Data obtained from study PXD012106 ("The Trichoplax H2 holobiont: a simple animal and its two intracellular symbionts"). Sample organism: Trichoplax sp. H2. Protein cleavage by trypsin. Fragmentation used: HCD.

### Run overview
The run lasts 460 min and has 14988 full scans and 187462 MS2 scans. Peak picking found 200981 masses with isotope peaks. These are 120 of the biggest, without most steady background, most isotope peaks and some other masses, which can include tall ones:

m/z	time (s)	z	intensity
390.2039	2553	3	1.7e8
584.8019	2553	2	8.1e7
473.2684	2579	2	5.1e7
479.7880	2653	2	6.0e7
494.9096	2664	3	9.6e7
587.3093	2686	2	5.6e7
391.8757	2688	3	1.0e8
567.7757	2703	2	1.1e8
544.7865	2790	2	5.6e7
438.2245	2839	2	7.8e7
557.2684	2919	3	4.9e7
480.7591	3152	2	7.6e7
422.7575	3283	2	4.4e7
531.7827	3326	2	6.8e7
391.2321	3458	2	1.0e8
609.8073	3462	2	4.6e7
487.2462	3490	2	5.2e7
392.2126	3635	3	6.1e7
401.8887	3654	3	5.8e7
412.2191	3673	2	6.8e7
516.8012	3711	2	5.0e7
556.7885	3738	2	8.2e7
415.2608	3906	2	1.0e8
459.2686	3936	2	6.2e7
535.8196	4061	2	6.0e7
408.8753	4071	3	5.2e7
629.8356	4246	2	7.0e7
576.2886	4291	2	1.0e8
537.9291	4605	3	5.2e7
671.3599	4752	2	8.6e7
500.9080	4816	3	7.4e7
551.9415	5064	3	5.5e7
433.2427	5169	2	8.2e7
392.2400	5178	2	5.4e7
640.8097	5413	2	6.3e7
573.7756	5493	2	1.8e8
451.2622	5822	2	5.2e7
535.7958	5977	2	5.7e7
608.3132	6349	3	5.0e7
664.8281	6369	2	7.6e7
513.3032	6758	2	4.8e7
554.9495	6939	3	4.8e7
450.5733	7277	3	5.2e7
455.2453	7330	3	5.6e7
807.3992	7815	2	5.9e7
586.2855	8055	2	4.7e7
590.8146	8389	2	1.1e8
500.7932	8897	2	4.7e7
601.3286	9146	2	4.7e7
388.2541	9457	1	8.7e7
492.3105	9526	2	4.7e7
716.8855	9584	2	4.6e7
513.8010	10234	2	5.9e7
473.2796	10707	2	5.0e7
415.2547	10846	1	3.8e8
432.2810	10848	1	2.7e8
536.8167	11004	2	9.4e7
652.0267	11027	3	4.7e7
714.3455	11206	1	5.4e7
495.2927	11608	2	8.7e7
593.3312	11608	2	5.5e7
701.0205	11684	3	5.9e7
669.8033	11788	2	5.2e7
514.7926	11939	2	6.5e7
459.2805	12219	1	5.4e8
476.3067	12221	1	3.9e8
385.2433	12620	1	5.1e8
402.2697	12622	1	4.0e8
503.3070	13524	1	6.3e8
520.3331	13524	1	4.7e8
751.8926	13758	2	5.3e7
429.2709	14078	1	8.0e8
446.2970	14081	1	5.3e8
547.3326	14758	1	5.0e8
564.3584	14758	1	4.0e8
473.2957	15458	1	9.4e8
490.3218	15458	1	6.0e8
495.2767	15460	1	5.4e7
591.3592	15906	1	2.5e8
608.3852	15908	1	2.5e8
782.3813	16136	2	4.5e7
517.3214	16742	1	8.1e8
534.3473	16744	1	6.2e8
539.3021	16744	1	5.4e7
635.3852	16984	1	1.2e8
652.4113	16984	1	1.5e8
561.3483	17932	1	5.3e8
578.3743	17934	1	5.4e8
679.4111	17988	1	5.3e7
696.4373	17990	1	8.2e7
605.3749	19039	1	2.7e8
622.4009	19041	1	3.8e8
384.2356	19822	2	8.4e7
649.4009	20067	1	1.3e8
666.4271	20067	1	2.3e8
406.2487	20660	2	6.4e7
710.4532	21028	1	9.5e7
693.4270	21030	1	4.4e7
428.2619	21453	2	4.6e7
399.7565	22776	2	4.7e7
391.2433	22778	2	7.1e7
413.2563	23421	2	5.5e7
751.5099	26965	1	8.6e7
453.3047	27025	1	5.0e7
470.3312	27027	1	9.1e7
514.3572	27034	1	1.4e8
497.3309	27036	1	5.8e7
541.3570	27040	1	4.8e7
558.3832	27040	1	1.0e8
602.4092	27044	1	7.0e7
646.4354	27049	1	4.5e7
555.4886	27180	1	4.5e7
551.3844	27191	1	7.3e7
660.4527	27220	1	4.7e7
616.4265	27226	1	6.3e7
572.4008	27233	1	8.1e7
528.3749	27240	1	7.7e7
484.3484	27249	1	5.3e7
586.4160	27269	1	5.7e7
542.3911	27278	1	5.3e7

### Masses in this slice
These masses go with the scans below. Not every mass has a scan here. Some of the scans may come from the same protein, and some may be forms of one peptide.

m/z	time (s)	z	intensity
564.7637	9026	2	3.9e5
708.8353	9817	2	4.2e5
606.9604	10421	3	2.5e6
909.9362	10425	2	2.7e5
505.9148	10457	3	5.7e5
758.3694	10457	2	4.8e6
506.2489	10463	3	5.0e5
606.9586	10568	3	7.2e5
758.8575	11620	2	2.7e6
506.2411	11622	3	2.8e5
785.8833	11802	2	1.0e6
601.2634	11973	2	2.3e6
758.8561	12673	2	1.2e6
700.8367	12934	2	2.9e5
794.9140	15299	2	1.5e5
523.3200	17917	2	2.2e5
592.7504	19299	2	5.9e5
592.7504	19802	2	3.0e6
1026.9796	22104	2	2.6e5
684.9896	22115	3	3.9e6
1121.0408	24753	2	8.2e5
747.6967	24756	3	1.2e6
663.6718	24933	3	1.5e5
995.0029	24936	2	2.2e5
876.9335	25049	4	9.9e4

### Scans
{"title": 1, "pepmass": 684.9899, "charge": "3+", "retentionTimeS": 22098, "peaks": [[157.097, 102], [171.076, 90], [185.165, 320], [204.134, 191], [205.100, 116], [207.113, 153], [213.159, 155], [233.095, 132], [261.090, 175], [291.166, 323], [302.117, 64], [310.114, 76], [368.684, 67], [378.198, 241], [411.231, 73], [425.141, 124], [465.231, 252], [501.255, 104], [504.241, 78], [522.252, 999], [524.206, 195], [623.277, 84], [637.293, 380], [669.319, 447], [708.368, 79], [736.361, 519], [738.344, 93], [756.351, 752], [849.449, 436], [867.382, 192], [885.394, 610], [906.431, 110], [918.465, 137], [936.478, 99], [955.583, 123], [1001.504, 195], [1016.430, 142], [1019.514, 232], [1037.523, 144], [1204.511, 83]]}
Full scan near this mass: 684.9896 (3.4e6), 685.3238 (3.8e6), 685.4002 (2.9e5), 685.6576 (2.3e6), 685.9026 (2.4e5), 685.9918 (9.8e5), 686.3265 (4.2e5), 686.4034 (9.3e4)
Ranked matches:
* IVDGHDVISTMESFGSSSGK (0.99)
Protein: Peptidyl-prolyl cis-trans isomerase (TRIADDRAFT_35865, B3RVS0, Trichoplax adhaerens)
Ions assigned:
a2: 185.165
y2: 204.134
int. TM-CO: 205.100
b2: 213.159
int. TM: 233.095
int. ME: 261.090
y3: 291.166
int. DGH: 310.114
b7²⁺: 368.684
y4: 378.198
int. DGHD: 425.141
y5: 465.231
y6-H2O: 504.241
y6: 522.252
b6: 637.293
y7: 669.319
a7: 708.368
b7: 736.361
y8-H2O: 738.344
y8: 756.351
b8: 849.449
y9-H2O: 867.382
y9: 885.394
b9-H2O: 918.465
b9: 936.478
y10: 1016.430
b10-H2O: 1019.514
b10: 1037.523
y12: 1204.511

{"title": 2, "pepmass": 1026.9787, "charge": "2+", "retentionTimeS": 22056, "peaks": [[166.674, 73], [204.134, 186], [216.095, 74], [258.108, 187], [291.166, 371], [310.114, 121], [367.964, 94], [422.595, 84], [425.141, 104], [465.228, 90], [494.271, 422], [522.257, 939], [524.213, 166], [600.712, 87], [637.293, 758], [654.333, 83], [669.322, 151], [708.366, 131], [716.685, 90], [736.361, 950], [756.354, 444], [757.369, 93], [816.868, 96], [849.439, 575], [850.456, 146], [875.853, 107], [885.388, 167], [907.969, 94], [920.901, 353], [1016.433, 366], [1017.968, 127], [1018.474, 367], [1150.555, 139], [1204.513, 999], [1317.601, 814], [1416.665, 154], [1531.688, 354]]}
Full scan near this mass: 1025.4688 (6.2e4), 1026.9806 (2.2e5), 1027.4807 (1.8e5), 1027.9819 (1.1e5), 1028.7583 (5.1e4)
Same neutral mass as scan 1, in a different charge state. The peaks in common include scan 1's y2, y3, y5, y7, y8, y9, y10 and y12.
Ranked matches:
* IVDGHDVISTMESFGSSSGK (0.99)
Protein: Peptidyl-prolyl cis-trans isomerase (TRIADDRAFT_35865, B3RVS0, Trichoplax adhaerens)
Ions assigned:
y2: 204.134
y3: 291.166
int. DGH: 310.114
int. DGHD: 425.141
y5: 465.228
b6: 637.293
y7: 669.322
a7: 708.366
b7: 736.361
y8: 756.354
b8: 849.439
y9: 885.388
y18²⁺: 920.901
y10: 1016.433
precursor-H2O²⁺: 1017.968
precursor-NH3²⁺: 1018.474
b11-H2O: 1150.555
y12: 1204.513
y13: 1317.601
y14: 1416.665

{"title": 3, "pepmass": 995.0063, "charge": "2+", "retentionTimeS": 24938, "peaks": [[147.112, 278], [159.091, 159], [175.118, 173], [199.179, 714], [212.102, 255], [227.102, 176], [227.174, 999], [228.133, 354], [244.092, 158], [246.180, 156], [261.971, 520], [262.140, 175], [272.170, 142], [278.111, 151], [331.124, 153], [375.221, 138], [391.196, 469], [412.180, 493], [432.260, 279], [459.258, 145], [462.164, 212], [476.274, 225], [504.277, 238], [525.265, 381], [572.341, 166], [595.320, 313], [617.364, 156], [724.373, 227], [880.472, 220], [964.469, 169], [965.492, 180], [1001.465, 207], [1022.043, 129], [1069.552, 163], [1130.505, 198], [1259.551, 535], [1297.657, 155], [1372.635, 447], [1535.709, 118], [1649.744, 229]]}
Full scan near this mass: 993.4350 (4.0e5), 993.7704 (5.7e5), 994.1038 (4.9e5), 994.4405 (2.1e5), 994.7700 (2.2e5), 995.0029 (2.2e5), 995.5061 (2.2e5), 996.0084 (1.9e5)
Ranked matches:
* LLINYIEENYEYWVK (0.99)
Protein: Phosphodiesterase (TRIADDRAFT_22319, B3RSH4, Trichoplax adhaerens)
Ions assigned:
y1: 147.112
imm. W: 159.091
a2: 199.179
b2: 227.174
int. IN: 228.133
int. EN: 244.092
y2: 246.180
int. NY: 278.111
int. INY: 391.196
y3: 432.260
int. LINY: 504.277
y4: 595.320
b5: 617.364
y5: 724.373
y7: 1001.465
y8: 1130.505
y9: 1259.551
y10: 1372.635
y11: 1535.709
y12: 1649.744

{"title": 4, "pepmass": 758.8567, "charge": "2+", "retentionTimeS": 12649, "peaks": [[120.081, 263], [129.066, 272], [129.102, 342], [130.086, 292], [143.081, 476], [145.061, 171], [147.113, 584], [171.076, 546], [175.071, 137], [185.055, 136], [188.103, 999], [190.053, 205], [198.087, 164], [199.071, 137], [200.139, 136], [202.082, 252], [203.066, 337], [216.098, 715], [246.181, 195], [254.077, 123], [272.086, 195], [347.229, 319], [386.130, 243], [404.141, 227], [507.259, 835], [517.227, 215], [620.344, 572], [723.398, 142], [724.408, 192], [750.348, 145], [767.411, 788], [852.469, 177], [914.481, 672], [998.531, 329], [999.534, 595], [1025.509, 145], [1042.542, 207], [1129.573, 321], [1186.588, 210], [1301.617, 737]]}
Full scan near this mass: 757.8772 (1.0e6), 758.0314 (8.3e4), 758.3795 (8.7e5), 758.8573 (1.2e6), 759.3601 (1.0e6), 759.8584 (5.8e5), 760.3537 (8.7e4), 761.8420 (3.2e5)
Ranked matches:
* NTN[+0.9840]GSQFFIC[+57.0215]TVK (0.99)
Protein: Peptidyl-prolyl cis-trans isomerase (TRIADDRAFT_35865, B3RVS0, Trichoplax adhaerens)
Ions assigned:
imm. F: 120.081
y1-H2O: 129.102
y1-NH3: 130.086
int. GS: 145.061
y1: 147.113
a2: 188.103
b2-H2O: 198.087
b2-NH3: 199.071
b2: 216.098
y2: 246.181
y3: 347.229
y4: 507.259
y5: 620.344
precursor-NH3²⁺: 750.348
y6: 767.411
y7: 914.481
y8-NH3: 1025.509
y8: 1042.542
y9: 1129.573
y10: 1186.588
y11: 1301.617

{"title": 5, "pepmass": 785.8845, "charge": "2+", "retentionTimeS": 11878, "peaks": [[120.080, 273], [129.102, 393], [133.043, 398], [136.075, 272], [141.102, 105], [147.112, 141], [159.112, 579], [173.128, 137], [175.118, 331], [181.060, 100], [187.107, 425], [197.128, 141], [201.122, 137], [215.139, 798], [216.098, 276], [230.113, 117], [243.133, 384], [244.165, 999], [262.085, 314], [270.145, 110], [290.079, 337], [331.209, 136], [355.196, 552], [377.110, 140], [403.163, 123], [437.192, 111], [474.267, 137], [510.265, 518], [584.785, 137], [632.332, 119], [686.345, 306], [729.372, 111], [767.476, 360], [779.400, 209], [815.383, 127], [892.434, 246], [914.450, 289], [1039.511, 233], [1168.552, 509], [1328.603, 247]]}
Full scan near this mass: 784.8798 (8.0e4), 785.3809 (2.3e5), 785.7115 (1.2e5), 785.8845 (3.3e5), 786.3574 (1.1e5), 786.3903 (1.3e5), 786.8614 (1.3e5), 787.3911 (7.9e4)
Ranked matches:
* EIEDGLVEPDGLER (0.90)
Protein: Phosphodiesterase (TRIADDRAFT_22319, B3RSH4, Trichoplax adhaerens)
Ions assigned:
y1: 175.118
a2: 215.139
b2: 243.133
y4: 474.267
y6: 686.345
y7: 815.383
y8: 914.450
Probable second peptide in the scan: SVTNPYEFSVDGVR, 2+, precursor 785.38. Ions: b2 187.107, y3 331.209, y6 632.332, y7 779.400, y10 1168.552

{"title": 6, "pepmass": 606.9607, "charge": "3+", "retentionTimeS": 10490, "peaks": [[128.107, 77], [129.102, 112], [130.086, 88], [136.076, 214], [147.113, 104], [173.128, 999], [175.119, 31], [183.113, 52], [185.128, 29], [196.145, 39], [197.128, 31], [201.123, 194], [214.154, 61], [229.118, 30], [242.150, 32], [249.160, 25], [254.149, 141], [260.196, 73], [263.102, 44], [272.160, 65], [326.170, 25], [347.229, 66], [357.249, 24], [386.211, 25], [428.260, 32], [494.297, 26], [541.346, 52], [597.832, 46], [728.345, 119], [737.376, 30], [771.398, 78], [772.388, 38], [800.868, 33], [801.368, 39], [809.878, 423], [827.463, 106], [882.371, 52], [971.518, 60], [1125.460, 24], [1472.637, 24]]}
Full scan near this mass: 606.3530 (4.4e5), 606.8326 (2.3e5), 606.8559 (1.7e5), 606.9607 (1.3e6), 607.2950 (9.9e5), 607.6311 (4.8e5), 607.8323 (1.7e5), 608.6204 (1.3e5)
Ranked matches:
* SIYGNRFEDENFSLK (0.99)
Protein: Peptidyl-prolyl cis-trans isomerase (TRIADDRAFT_35865, B3RVS0, Trichoplax adhaerens)
Ions assigned:
y1-H2O: 129.102
y1-NH3: 130.086
imm. Y: 136.076
y1: 147.113
a2: 173.128
b2-H2O: 183.113
b2: 201.123
y2: 260.196
y3: 347.229
y4: 494.297
y12²⁺: 728.345
y6: 737.376
y13-H2O²⁺: 800.868
y13-NH3²⁺: 801.368
y13²⁺: 809.878
b12: 1472.637

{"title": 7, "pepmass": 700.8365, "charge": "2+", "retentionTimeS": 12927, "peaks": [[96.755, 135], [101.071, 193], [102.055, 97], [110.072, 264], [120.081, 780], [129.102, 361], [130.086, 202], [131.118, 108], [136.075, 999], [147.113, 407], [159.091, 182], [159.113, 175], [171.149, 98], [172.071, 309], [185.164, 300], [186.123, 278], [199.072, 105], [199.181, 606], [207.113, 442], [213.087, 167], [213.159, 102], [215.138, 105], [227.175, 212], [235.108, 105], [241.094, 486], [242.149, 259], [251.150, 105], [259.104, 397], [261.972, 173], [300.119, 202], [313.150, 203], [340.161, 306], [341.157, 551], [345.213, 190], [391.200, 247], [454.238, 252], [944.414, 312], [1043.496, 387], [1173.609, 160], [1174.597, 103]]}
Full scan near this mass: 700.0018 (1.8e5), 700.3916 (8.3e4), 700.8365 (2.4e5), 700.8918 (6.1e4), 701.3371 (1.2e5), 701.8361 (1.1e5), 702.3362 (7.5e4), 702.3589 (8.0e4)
Ranked matches:
* GNSVVMMEVLHNA (0.99)
Protein: Small nuclear ribonucleoprotein G (TRIADDRAFT_38015, B3S395, Trichoplax adhaerens)
Ions assigned:
imm. E: 102.055
imm. H: 110.072
b2: 172.071
b3-H2O: 241.094
b3: 259.104
b4-H2O: 340.161
y3: 341.157
y4: 454.238
y8: 944.414
y9: 1043.496

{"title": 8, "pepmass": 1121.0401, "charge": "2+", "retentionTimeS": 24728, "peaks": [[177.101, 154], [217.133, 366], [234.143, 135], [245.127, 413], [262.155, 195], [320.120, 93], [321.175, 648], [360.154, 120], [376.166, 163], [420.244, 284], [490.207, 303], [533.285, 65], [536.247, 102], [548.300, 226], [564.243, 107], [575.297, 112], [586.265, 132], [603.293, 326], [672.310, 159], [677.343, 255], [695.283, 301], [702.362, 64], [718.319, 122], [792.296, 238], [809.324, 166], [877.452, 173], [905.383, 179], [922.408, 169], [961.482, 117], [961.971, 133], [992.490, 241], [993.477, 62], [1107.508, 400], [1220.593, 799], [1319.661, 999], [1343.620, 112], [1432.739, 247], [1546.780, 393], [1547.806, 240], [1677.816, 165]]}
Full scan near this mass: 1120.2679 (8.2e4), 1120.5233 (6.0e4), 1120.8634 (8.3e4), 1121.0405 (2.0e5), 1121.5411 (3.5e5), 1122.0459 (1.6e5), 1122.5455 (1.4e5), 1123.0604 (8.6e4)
Ranked matches:
* GFDPFMNIVLDDTVEQVSSK (0.99)
Protein: Small nuclear ribonucleoprotein G (TRIADDRAFT_38015, B3S395, Trichoplax adhaerens)
Ions assigned:
a2: 177.101
int. PF-CO: 217.133
y2: 234.143
int. PF: 245.127
b3: 320.120
y3: 321.175
int. FDP: 360.154
int. PFM: 376.166
y4: 420.244
int. PFMN: 490.207
a5: 536.247
y5: 548.300
b5: 564.243
int. PFMNI: 603.293
y6: 677.343
b6: 695.283
int. PFMNIV: 702.362
b7-NH3: 792.296
b7: 809.324
y8: 877.452
b8-NH3: 905.383
b8: 922.408
y17²⁺: 961.482
y9: 992.490
y10: 1107.508
y11: 1220.593
y12: 1319.661
y13: 1432.739
y14: 1546.780
y15: 1677.816

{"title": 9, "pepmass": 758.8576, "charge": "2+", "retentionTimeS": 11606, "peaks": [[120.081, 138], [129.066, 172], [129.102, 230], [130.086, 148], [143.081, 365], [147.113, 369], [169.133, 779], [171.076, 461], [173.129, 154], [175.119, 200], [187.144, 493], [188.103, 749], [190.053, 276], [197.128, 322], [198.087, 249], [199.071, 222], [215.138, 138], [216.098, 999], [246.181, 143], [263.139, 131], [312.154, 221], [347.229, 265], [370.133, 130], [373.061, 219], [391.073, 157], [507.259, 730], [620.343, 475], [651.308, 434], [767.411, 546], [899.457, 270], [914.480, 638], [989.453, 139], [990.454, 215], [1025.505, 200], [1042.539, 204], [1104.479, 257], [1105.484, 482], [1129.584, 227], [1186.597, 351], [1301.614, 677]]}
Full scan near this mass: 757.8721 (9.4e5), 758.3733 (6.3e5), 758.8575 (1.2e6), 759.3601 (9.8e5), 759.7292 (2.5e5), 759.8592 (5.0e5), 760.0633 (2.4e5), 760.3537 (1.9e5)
The same precursor as scan 4, but 17 min earlier. Recurring here: scan 4's y3, y4, y5, y6, y7, y8, y10 and y11.
Ranked matches:
* NTN[+0.9840]GSQFFIC[+57.0215]TVK (0.99)
Protein: Peptidyl-prolyl cis-trans isomerase (TRIADDRAFT_35865, B3RVS0, Trichoplax adhaerens)
Ions assigned:
imm. F: 120.081
y1-H2O: 129.102
y1-NH3: 130.086
y1: 147.113
a2: 188.103
b2-H2O: 198.087
b2-NH3: 199.071
b2: 216.098
y2: 246.181
y3: 347.229
b4-H2O: 370.133
y4: 507.259
y5: 620.343
y11²⁺: 651.308
y6: 767.411
y7: 914.480
y8-NH3: 1025.505
y8: 1042.539
y10: 1186.597
y11: 1301.614

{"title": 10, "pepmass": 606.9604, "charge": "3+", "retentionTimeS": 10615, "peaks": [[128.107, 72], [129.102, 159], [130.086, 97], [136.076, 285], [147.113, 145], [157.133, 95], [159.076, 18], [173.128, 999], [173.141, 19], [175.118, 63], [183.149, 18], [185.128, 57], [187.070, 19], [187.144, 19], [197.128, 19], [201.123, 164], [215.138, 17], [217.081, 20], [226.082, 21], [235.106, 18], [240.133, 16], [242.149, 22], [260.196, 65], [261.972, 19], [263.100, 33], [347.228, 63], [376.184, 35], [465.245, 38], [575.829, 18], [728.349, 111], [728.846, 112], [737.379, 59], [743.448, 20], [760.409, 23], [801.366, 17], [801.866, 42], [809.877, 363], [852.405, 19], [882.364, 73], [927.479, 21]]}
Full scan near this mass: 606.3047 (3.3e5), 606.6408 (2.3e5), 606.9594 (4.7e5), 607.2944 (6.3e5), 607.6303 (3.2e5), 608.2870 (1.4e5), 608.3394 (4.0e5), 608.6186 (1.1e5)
The same precursor as scan 6, but 2 min later. Recurring here: scan 6's b2, y1, y2, y3, y6, y12²⁺ and y13²⁺.
Ranked matches:
* SIYGNRFEDENFSLK (0.99)
Protein: Peptidyl-prolyl cis-trans isomerase (TRIADDRAFT_35865, B3RVS0, Trichoplax adhaerens)
Ions assigned:
y1-H2O: 129.102
y1-NH3: 130.086
imm. Y: 136.076
y1: 147.113
a2: 173.128
b2: 201.123
int. FS: 235.106
y2: 260.196
y3: 347.228
y12²⁺: 728.349
y12²⁺ iso1: 728.846
y6: 737.379
y13-NH3²⁺: 801.366
y13²⁺: 809.877
y7: 852.405

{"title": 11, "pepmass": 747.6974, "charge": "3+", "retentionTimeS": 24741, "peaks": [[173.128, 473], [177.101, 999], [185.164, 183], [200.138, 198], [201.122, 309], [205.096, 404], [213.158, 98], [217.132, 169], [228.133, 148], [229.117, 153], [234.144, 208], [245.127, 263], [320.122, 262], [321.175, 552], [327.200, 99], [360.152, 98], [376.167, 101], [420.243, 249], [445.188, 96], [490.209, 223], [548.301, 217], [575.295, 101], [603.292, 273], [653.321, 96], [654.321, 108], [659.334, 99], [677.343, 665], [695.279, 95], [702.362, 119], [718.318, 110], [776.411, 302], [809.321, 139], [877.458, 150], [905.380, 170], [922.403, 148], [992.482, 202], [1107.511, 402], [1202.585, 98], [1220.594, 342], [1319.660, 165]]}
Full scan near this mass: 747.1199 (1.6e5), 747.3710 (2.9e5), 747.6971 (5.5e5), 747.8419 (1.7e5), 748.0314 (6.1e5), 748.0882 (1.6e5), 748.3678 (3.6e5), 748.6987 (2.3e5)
Same neutral mass as scan 8, in a different charge state and at about the same time. Recurring here: scan 8's y4, y5, y6, y8, y9, y10, y11 and y12.
Ranked matches:
* GFDPFMNIVLDDTVEQVSSK (0.99)
Protein: Small nuclear ribonucleoprotein G (TRIADDRAFT_38015, B3S395, Trichoplax adhaerens)
Ions assigned:
int. TV-CO: 173.128
a2: 177.101
int. IV-CO: 185.164
int. NI-CO: 200.138
int. TV: 201.122
b2: 205.096
int. IV: 213.158
int. PF-CO: 217.132
int. NI: 228.133
int. LD: 229.117
y2: 234.144
int. PF: 245.127
b3: 320.122
y3: 321.175
int. NIV: 327.200
int. FDP: 360.152
int. PFM: 376.167
y4: 420.243
int. LDDT: 445.188
int. PFMN: 490.209
y5: 548.301
int. PFMNI: 603.292
y6-H2O: 659.334
y6: 677.343
b6: 695.279
int. PFMNIV: 702.362
y7: 776.411
b7: 809.321
y8: 877.458
b8-NH3: 905.380
b8: 922.403
y9: 992.482
y10: 1107.511
y11-H2O: 1202.585
y11: 1220.594
y12: 1319.660

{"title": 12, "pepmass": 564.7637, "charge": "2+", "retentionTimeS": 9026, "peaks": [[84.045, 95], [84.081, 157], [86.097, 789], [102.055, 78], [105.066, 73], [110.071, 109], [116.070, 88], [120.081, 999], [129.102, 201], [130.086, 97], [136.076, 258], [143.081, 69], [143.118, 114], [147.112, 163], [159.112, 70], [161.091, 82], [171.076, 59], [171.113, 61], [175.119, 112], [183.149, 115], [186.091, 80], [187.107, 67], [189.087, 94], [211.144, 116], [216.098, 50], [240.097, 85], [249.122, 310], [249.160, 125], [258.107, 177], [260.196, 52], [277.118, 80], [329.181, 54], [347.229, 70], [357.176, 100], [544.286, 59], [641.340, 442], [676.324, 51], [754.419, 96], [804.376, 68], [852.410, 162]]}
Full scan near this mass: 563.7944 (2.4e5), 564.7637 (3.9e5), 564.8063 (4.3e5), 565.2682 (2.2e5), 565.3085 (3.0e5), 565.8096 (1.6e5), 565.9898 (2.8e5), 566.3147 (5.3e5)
Compared with scan 10, the neutral mass is about 690.35 Da lighter. The peaks in common include scan 10's y1, y2, y3 and y7.
Ranked matches:
* FEDENFSLK (0.99)
Protein: Peptidyl-prolyl cis-trans isomerase (TRIADDRAFT_35865, B3RVS0, Trichoplax adhaerens)
Ions assigned:
imm. E-H2O: 84.045
imm. K-NH3: 84.081
imm. L/I: 86.097
imm. E: 102.055
imm. F: 120.081
y1-H2O: 129.102
y1-NH3: 130.086
y1: 147.112
a2: 249.122
y2: 260.196
b2: 277.118
y3: 347.229
y7: 852.410

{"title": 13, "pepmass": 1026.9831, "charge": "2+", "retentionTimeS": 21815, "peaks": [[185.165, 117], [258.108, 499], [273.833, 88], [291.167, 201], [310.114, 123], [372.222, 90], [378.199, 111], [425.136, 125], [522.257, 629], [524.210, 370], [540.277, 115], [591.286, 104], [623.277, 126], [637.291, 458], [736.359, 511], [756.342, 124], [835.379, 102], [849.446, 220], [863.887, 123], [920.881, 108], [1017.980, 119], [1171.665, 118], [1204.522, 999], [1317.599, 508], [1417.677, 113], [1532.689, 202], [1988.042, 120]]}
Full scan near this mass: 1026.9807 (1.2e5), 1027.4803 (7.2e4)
Same neutral mass as scan 1, at another charge, but 5 min earlier. Recurring here: scan 1's b6, b7, b8, y3, y4, y8 and y12.
Ranked matches:
* IVDGHDVISTMESFGSSSGK (0.90)
Protein: Peptidyl-prolyl cis-trans isomerase (TRIADDRAFT_35865, B3RVS0, Trichoplax adhaerens)
Ions assigned:
a2: 185.165
y3: 291.167
int. DGH: 310.114
y4: 378.199
b5: 522.257
b6: 637.291
b7: 736.359
y8: 756.342
b8: 849.446
precursor-H2O²⁺: 1017.980
y12: 1204.522
y13: 1317.599

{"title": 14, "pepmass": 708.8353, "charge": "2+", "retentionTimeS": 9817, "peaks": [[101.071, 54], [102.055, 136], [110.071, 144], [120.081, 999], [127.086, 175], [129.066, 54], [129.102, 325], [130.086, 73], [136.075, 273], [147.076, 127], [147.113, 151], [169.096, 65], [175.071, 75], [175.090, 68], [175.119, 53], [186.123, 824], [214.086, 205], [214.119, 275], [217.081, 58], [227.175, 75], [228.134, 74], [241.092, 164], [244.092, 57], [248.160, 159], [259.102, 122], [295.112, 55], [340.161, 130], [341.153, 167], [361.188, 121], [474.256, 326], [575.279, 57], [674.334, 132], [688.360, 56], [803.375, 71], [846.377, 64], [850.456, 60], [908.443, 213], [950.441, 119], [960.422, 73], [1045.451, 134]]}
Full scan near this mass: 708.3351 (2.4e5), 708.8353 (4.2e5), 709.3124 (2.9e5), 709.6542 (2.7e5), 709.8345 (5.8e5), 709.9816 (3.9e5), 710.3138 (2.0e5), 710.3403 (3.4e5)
Ranked matches:
* NVFM[+15.9949]GYLNNEAK picked at isotope +1 (0.85)
Protein: long-chain-fatty-acid--CoA ligase (TRIADDRAFT_49993, B3RRR3, Trichoplax adhaerens)
Ions assigned:
imm. E: 102.055
imm. F: 120.081
y1-H2O: 129.102
y1-NH3: 130.086
imm. Y: 136.075
y1: 147.113
a2: 186.123
b2: 214.119
int. LN: 228.134
int. NE: 244.092
int. FM[+15.9949]: 295.112
b3: 361.188
y5: 575.279
y6: 688.360
y8: 908.443
Probable second peptide in the scan: AMNQEKDLDMFEAEPETK, 3+, precursor 709.31. Ions: y2 248.160, y4 474.256, y6 674.334, y7 803.375, y8 950.441

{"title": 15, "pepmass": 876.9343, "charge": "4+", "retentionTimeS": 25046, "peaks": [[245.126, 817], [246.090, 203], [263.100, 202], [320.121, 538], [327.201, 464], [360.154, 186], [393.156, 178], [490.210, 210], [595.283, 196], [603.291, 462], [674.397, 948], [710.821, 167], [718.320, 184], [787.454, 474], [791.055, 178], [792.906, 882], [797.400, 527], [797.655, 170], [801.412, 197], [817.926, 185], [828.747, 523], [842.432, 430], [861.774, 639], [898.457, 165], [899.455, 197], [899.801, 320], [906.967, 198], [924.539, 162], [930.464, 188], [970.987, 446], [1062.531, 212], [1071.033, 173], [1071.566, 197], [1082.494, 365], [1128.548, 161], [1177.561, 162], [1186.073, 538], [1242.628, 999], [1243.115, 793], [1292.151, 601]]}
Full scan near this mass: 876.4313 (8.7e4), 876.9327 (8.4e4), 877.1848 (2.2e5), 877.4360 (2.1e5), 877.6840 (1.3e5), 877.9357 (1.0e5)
Ranked matches:
* GFDPFMNIVLDDTVEQVSSKENN[+0.9840]HLGMVVIR (0.55)
* GFDPFMNIVLDDTVEQVSSKEN[+0.9840]NHLGMVVIR (0.30)
Positional isomers that this scan does not fully resolve.
Protein: Small nuclear ribonucleoprotein G (TRIADDRAFT_38015, B3S395, Trichoplax adhaerens)
Ions assigned for the first candidate:
int. PF: 245.126
int. MN: 246.090
int. FD: 263.100
b3: 320.121
int. NIV: 327.201
int. FDP: 360.154
int. FMN: 393.156
int. PFMN: 490.210
int. PFMNI: 603.291
y6: 674.397
y21³⁺: 791.055
y14²⁺: 792.906
y22³⁺: 828.747
y15²⁺: 842.432
y23³⁺: 861.774
y24³⁺: 899.455
y8: 924.539
y17²⁺: 970.987
y28³⁺: 1062.531
y20²⁺: 1128.548
y21-NH3²⁺: 1177.561
y21²⁺: 1186.073
y22²⁺: 1242.628
y23²⁺: 1292.151

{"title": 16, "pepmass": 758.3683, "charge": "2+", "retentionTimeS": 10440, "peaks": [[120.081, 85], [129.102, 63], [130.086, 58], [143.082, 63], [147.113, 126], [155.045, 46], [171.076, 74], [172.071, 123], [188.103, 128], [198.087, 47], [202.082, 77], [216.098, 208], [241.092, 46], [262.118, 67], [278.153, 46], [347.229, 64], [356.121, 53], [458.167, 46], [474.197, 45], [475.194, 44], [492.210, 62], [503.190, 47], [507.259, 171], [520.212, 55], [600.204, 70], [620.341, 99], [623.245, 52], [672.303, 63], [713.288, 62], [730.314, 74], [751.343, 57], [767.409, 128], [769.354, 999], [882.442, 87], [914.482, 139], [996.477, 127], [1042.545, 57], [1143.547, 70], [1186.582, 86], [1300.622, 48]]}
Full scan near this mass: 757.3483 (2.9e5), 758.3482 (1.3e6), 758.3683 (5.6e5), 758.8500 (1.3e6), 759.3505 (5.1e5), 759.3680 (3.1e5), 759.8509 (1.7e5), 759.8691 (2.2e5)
Compared with scan 4, the neutral mass is about 0.98 Da lighter. The peaks in common include that scan's y1, y3, y4, y5, y6, y7, y8 and y10. Moved by the same mass: that scan's y11 to 1300.622.
Ranked matches:
* NTNGSQFFIC[+57.0215]TVK (0.99)
Protein: Peptidyl-prolyl cis-trans isomerase (TRIADDRAFT_35865, B3RVS0, Trichoplax adhaerens)
Ions assigned:
imm. F: 120.081
y1-H2O: 129.102
y1-NH3: 130.086
y1: 147.113
a2: 188.103
b2-H2O: 198.087
b2: 216.098
y3: 347.229
b5: 474.197
y4: 507.259
y5: 620.341
y6: 767.409
y7: 914.482
y8: 1042.545
y10: 1186.582
y11: 1300.622
Probable second peptide in the scan: GNSNFNIPGSSYMK, 2+, precursor 758.35. Ions: b2 172.071, y2 278.153, b5 520.212, y6 672.303, y7 769.354, y8 882.442, y9 996.477, y10 1143.547

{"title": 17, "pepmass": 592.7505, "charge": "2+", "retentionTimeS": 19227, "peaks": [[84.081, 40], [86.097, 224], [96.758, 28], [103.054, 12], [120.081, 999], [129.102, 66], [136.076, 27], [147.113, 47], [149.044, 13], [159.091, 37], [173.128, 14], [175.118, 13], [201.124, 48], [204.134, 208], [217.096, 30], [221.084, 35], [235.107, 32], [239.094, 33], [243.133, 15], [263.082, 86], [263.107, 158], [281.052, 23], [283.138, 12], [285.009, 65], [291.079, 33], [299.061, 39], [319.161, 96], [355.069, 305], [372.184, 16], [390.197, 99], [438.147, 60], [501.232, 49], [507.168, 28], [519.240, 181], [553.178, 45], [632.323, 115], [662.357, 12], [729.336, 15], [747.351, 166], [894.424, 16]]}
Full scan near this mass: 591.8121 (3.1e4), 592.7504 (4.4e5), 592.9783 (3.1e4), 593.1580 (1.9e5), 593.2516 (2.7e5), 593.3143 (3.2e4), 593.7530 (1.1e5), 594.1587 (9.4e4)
Ranked matches:
* C[+39.9949]FFDIEADGK (0.75)
Protein: Peptidyl-prolyl cis-trans isomerase (TRIADDRAFT_35865, B3RVS0, Trichoplax adhaerens), if the peptide is right
Ions assigned:
imm. K-NH3: 84.081
imm. L/I: 86.097
imm. F: 120.081
y1-H2O: 129.102
y1: 147.113
y2: 204.134
int. IE: 243.133
a2: 263.082
b2: 291.079
y3: 319.161
y4-H2O: 372.184
y4: 390.197
b3: 438.147
y5-H2O: 501.232
y5: 519.240
b4: 553.178
y6: 632.323
y7-H2O: 729.336
y7: 747.351
y8: 894.424

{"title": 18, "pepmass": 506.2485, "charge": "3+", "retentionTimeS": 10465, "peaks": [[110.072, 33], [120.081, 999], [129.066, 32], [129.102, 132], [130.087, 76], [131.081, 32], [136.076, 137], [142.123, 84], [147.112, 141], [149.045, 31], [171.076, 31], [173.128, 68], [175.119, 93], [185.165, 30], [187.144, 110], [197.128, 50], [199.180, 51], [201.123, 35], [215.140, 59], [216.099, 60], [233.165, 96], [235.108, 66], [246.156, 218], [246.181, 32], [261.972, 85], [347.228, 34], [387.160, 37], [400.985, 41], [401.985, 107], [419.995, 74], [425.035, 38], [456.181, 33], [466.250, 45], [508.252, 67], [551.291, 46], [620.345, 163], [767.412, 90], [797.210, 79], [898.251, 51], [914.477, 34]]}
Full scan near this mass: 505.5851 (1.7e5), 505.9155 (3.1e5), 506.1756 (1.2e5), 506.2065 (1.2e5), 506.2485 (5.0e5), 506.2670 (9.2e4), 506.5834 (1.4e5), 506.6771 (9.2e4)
Ranked matches:
* NTNGSQFFIC[+57.0215]TVK picked at isotope +1 (0.99)
Protein: Peptidyl-prolyl cis-trans isomerase (TRIADDRAFT_35865, B3RVS0, Trichoplax adhaerens)
Ions assigned:
imm. F: 120.081
y1-H2O: 129.102
y1-NH3: 130.087
y1: 147.112
int. TV-CO: 173.128
int. TV: 201.123
b2: 216.099
y2: 246.181
y3: 347.228
b4: 387.160
b5-H2O: 456.181
y5: 620.345
y6: 767.412
y7: 914.477

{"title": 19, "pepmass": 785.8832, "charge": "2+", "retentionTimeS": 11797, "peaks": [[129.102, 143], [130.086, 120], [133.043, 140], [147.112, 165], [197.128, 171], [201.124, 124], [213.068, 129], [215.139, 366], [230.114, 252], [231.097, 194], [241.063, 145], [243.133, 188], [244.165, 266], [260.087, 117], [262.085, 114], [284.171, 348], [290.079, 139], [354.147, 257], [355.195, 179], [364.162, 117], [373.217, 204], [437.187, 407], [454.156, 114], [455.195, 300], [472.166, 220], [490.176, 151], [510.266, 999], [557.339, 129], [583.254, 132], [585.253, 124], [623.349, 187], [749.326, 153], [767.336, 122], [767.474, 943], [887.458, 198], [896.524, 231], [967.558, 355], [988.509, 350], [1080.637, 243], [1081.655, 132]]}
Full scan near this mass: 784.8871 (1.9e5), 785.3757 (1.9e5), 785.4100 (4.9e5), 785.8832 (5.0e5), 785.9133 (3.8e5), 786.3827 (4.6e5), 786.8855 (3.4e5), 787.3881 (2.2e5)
Ranked matches:
* EIEDGLVEPDGLER (0.60)
Protein: Phosphodiesterase (TRIADDRAFT_22319, B3RSH4, Trichoplax adhaerens), if the peptide is right
Ions assigned:
a2: 215.139
b2: 243.133

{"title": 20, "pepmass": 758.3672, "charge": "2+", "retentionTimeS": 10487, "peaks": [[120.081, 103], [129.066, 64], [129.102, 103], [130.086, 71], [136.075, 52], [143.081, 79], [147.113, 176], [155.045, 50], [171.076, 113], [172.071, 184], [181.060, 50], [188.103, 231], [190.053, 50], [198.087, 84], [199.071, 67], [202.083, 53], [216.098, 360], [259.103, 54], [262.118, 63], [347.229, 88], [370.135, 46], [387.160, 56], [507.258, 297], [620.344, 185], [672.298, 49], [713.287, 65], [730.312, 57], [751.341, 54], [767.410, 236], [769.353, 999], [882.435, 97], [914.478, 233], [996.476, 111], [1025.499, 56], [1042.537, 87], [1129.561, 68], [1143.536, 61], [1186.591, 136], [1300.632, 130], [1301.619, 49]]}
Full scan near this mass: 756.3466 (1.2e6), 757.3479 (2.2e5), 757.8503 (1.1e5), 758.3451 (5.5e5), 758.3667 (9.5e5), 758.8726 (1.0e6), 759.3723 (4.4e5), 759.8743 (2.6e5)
The same precursor as scan 16. Shared peaks include that scan's y3, y4, y5, y6, y7, y8, y10 and y11.
Ranked matches:
* NTNGSQFFIC[+57.0215]TVK (0.99)
Protein: Peptidyl-prolyl cis-trans isomerase (TRIADDRAFT_35865, B3RVS0, Trichoplax adhaerens)
Ions assigned:
imm. F: 120.081
y1-H2O: 129.102
y1-NH3: 130.086
y1: 147.113
a2: 188.103
b2-H2O: 198.087
b2-NH3: 199.071
b2: 216.098
y3: 347.229
b4-NH3: 370.135
b4: 387.160
y4: 507.258
y5: 620.344
y6: 767.410
y7: 914.478
y8: 1042.537
y9: 1129.561
y10: 1186.591
y11: 1300.632
Probable second peptide in the scan: GNSNFNIPGSSYMK, 2+, precursor 758.35. Ions: b2 172.071, b3 259.103, y6 672.298, y7 769.353, y8 882.435, y9 996.476

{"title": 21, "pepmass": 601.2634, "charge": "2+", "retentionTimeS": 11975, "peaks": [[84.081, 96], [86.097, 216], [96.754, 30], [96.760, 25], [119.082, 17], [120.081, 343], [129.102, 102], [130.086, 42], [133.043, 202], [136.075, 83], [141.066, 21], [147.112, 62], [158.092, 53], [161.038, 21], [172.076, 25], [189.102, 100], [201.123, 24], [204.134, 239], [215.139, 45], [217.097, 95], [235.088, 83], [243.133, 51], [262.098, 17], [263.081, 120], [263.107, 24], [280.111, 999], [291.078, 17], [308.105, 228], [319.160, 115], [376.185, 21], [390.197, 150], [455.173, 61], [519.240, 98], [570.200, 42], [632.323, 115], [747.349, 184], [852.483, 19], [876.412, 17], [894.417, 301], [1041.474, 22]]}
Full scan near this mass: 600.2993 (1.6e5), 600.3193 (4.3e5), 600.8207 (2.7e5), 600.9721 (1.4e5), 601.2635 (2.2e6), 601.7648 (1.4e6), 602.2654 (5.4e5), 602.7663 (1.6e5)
Ranked matches:
* C[+57.0215]FFDIEADGK (0.99)
Protein: Peptidyl-prolyl cis-trans isomerase (TRIADDRAFT_35865, B3RVS0, Trichoplax adhaerens)
Ions assigned:
imm. K-NH3: 84.081
imm. L/I: 86.097
imm. F: 120.081
y1-H2O: 129.102
y1-NH3: 130.086
a1: 133.043
y1: 147.112
y2: 204.134
int. IE-CO: 215.139
int. IE: 243.133
a2: 280.111
b2: 308.105
y3: 319.160
int. FDI: 376.185
y4: 390.197
b3: 455.173
y5: 519.240
b4: 570.200
y6: 632.323
y7: 747.349
y8-H2O: 876.412
y8: 894.417

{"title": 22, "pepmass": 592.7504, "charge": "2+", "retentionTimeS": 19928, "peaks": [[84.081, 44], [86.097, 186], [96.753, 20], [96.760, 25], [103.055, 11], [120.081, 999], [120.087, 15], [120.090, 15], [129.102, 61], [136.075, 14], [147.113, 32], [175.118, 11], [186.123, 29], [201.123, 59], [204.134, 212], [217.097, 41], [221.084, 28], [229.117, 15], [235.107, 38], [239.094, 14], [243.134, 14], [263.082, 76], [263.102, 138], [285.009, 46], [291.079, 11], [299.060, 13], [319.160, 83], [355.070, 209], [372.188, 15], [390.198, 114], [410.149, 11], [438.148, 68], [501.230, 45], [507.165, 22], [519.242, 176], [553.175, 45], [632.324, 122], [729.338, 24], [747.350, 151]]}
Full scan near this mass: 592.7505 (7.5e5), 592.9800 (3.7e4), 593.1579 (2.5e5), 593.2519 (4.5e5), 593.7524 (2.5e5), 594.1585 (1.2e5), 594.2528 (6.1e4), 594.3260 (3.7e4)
Against scan 21, this peptide measures about 17.03 Da lighter. The peaks in common include that scan's y1, y2, y3, y4, y5, y6 and y7. Moved by the same mass: scan 21's b2 to 291.079, b3 to 438.148, b4 to 553.175.
Ranked matches:
* C[+39.9949]FFDIEADGK (0.75)
Protein: Peptidyl-prolyl cis-trans isomerase (TRIADDRAFT_35865, B3RVS0, Trichoplax adhaerens), if the peptide is right
Ions assigned:
imm. K-NH3: 84.081
imm. L/I: 86.097
imm. F: 120.081
y1-H2O: 129.102
y1: 147.113
y2-H2O: 186.123
int. DI-CO: 201.123
y2: 204.134
int. DI: 229.117
int. FD-CO: 235.107
int. IE: 243.134
a2: 263.082
int. FD: 263.102
b2: 291.079
y3: 319.160
y4-H2O: 372.188
y4: 390.198
a3: 410.149
b3: 438.148
y5-H2O: 501.230
y5: 519.242
b4: 553.175
y6: 632.324
y7-H2O: 729.338
y7: 747.350

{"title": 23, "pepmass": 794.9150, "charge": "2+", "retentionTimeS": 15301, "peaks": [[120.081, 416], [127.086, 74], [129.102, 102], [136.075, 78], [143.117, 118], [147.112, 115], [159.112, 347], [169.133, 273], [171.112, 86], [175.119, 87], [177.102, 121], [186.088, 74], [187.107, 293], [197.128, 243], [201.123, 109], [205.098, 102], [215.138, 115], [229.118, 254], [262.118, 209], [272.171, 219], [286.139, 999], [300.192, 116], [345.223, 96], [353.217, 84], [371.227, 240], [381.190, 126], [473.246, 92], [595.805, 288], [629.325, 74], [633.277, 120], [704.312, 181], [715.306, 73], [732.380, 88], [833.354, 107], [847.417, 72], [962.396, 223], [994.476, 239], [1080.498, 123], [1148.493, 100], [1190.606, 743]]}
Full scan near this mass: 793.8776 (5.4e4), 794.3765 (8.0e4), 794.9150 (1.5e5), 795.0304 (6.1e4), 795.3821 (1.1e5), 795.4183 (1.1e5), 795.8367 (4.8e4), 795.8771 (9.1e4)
Ranked matches:
* IDGLPVFDENGATLK (0.99)
Protein: Thioredoxin-like fold domain-containing protein (TRIADDRAFT_58024, B3S2H2, Trichoplax adhaerens)
Ions assigned:
imm. F: 120.081
y1-H2O: 129.102
int. GL-CO: 143.117
y1: 147.112
int. PV-CO: 169.133
int. GL: 171.112
int. PV: 197.128
a2: 201.123
int. TL: 215.138
b2: 229.118
b3: 286.139
y11²⁺: 595.805
y7: 732.380
y8: 847.417
y9: 994.476
y11: 1190.606
Probable second peptide in the scan: SVIFLDDC[+57.0215]VGQSVEEAC[+57.0215]SNPR, 3+, precursor 794.69. Ions: y1 175.119, b2 187.107, y2 272.171, b3 300.192, y4 473.246, y5 633.277, y6 704.312, y7 833.354, y8 962.396, y10 1148.493

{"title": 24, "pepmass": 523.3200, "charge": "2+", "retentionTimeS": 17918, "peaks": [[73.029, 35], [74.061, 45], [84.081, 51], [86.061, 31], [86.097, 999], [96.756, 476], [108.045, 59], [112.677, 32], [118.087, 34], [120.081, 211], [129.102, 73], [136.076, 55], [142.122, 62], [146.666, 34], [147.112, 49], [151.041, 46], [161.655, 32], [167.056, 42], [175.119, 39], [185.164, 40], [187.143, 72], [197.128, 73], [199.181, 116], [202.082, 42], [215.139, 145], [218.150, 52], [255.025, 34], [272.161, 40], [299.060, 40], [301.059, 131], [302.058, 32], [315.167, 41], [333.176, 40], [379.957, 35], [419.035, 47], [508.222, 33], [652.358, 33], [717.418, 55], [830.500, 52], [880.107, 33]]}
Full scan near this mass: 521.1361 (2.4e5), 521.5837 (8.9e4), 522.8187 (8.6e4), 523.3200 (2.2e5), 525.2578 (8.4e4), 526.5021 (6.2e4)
Ranked matches: none found

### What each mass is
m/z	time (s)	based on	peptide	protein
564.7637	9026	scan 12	FEDENFSLK	Peptidyl-prolyl cis-trans isomerase (B3RVS0)
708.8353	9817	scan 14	NVFM[+15.9949]GYLNNEAK picked at isotope +1	long-chain-fatty-acid--CoA ligase (B3RRR3)
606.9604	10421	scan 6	SIYGNRFEDENFSLK	Peptidyl-prolyl cis-trans isomerase (B3RVS0)
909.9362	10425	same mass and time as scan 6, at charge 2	SIYGNRFEDENFSLK	Peptidyl-prolyl cis-trans isomerase (B3RVS0)
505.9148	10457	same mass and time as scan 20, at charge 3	NTNGSQFFIC[+57.0215]TVK	Peptidyl-prolyl cis-trans isomerase (B3RVS0)
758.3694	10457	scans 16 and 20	NTNGSQFFIC[+57.0215]TVK	Peptidyl-prolyl cis-trans isomerase (B3RVS0)
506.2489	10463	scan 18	NTNGSQFFIC[+57.0215]TVK picked at isotope +1	Peptidyl-prolyl cis-trans isomerase (B3RVS0)
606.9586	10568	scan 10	SIYGNRFEDENFSLK	Peptidyl-prolyl cis-trans isomerase (B3RVS0)
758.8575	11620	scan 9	NTN[+0.9840]GSQFFIC[+57.0215]TVK	Peptidyl-prolyl cis-trans isomerase (B3RVS0)
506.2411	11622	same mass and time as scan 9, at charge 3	NTN[+0.9840]GSQFFIC[+57.0215]TVK	Peptidyl-prolyl cis-trans isomerase (B3RVS0)
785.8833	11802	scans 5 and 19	EIEDGLVEPDGLER	Phosphodiesterase (B3RSH4)
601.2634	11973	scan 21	C[+57.0215]FFDIEADGK	Peptidyl-prolyl cis-trans isomerase (B3RVS0)
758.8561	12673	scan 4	NTN[+0.9840]GSQFFIC[+57.0215]TVK	Peptidyl-prolyl cis-trans isomerase (B3RVS0)
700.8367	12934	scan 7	GNSVVMMEVLHNA	Small nuclear ribonucleoprotein G (B3S395)
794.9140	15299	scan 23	IDGLPVFDENGATLK	Thioredoxin-like fold domain-containing protein (B3S2H2)
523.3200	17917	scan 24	no label	-
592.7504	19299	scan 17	C[+39.9949]FFDIEADGK (uncertain)	Peptidyl-prolyl cis-trans isomerase (B3RVS0), if the peptide is right
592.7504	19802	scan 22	C[+39.9949]FFDIEADGK (uncertain)	Peptidyl-prolyl cis-trans isomerase (B3RVS0), if the peptide is right
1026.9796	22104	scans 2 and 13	IVDGHDVISTMESFGSSSGK	Peptidyl-prolyl cis-trans isomerase (B3RVS0)
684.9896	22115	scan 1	IVDGHDVISTMESFGSSSGK	Peptidyl-prolyl cis-trans isomerase (B3RVS0)
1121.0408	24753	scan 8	GFDPFMNIVLDDTVEQVSSK	Small nuclear ribonucleoprotein G (B3S395)
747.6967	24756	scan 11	GFDPFMNIVLDDTVEQVSSK	Small nuclear ribonucleoprotein G (B3S395)
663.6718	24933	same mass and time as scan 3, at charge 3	LLINYIEENYEYWVK	Phosphodiesterase (B3RSH4)
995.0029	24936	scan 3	LLINYIEENYEYWVK	Phosphodiesterase (B3RSH4)
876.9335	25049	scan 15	GFDPFMNIVLDDTVEQVSSKENN[+0.9840]HLGMVVIR (site uncertain)	Small nuclear ribonucleoprotein G (B3S395)

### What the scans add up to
- Scans 1, 2, 4, 6, 9, 10, 12, 13, 16, 18, 20 and 21: 5 peptides of Peptidyl-prolyl cis-trans isomerase (TRIADDRAFT_35865, B3RVS0, Trichoplax adhaerens). These scans cover residues 6-15, 77-91, 106-118 and 132-151 of its 164 residues. Scans 17 and 22 may belong here too.
- Scans 3 and 5: 2 peptides of Phosphodiesterase (TRIADDRAFT_22319, B3RSH4, Trichoplax adhaerens). These scans cover residues 366-380 and 383-396 of its 424 residues. Scan 19 may belong here too.
- Scans 7, 8, 11 and 15: 3 peptides of Small nuclear ribonucleoprotein G (TRIADDRAFT_38015, B3S395, Trichoplax adhaerens). These scans cover residues 33-76 of its 76 residues.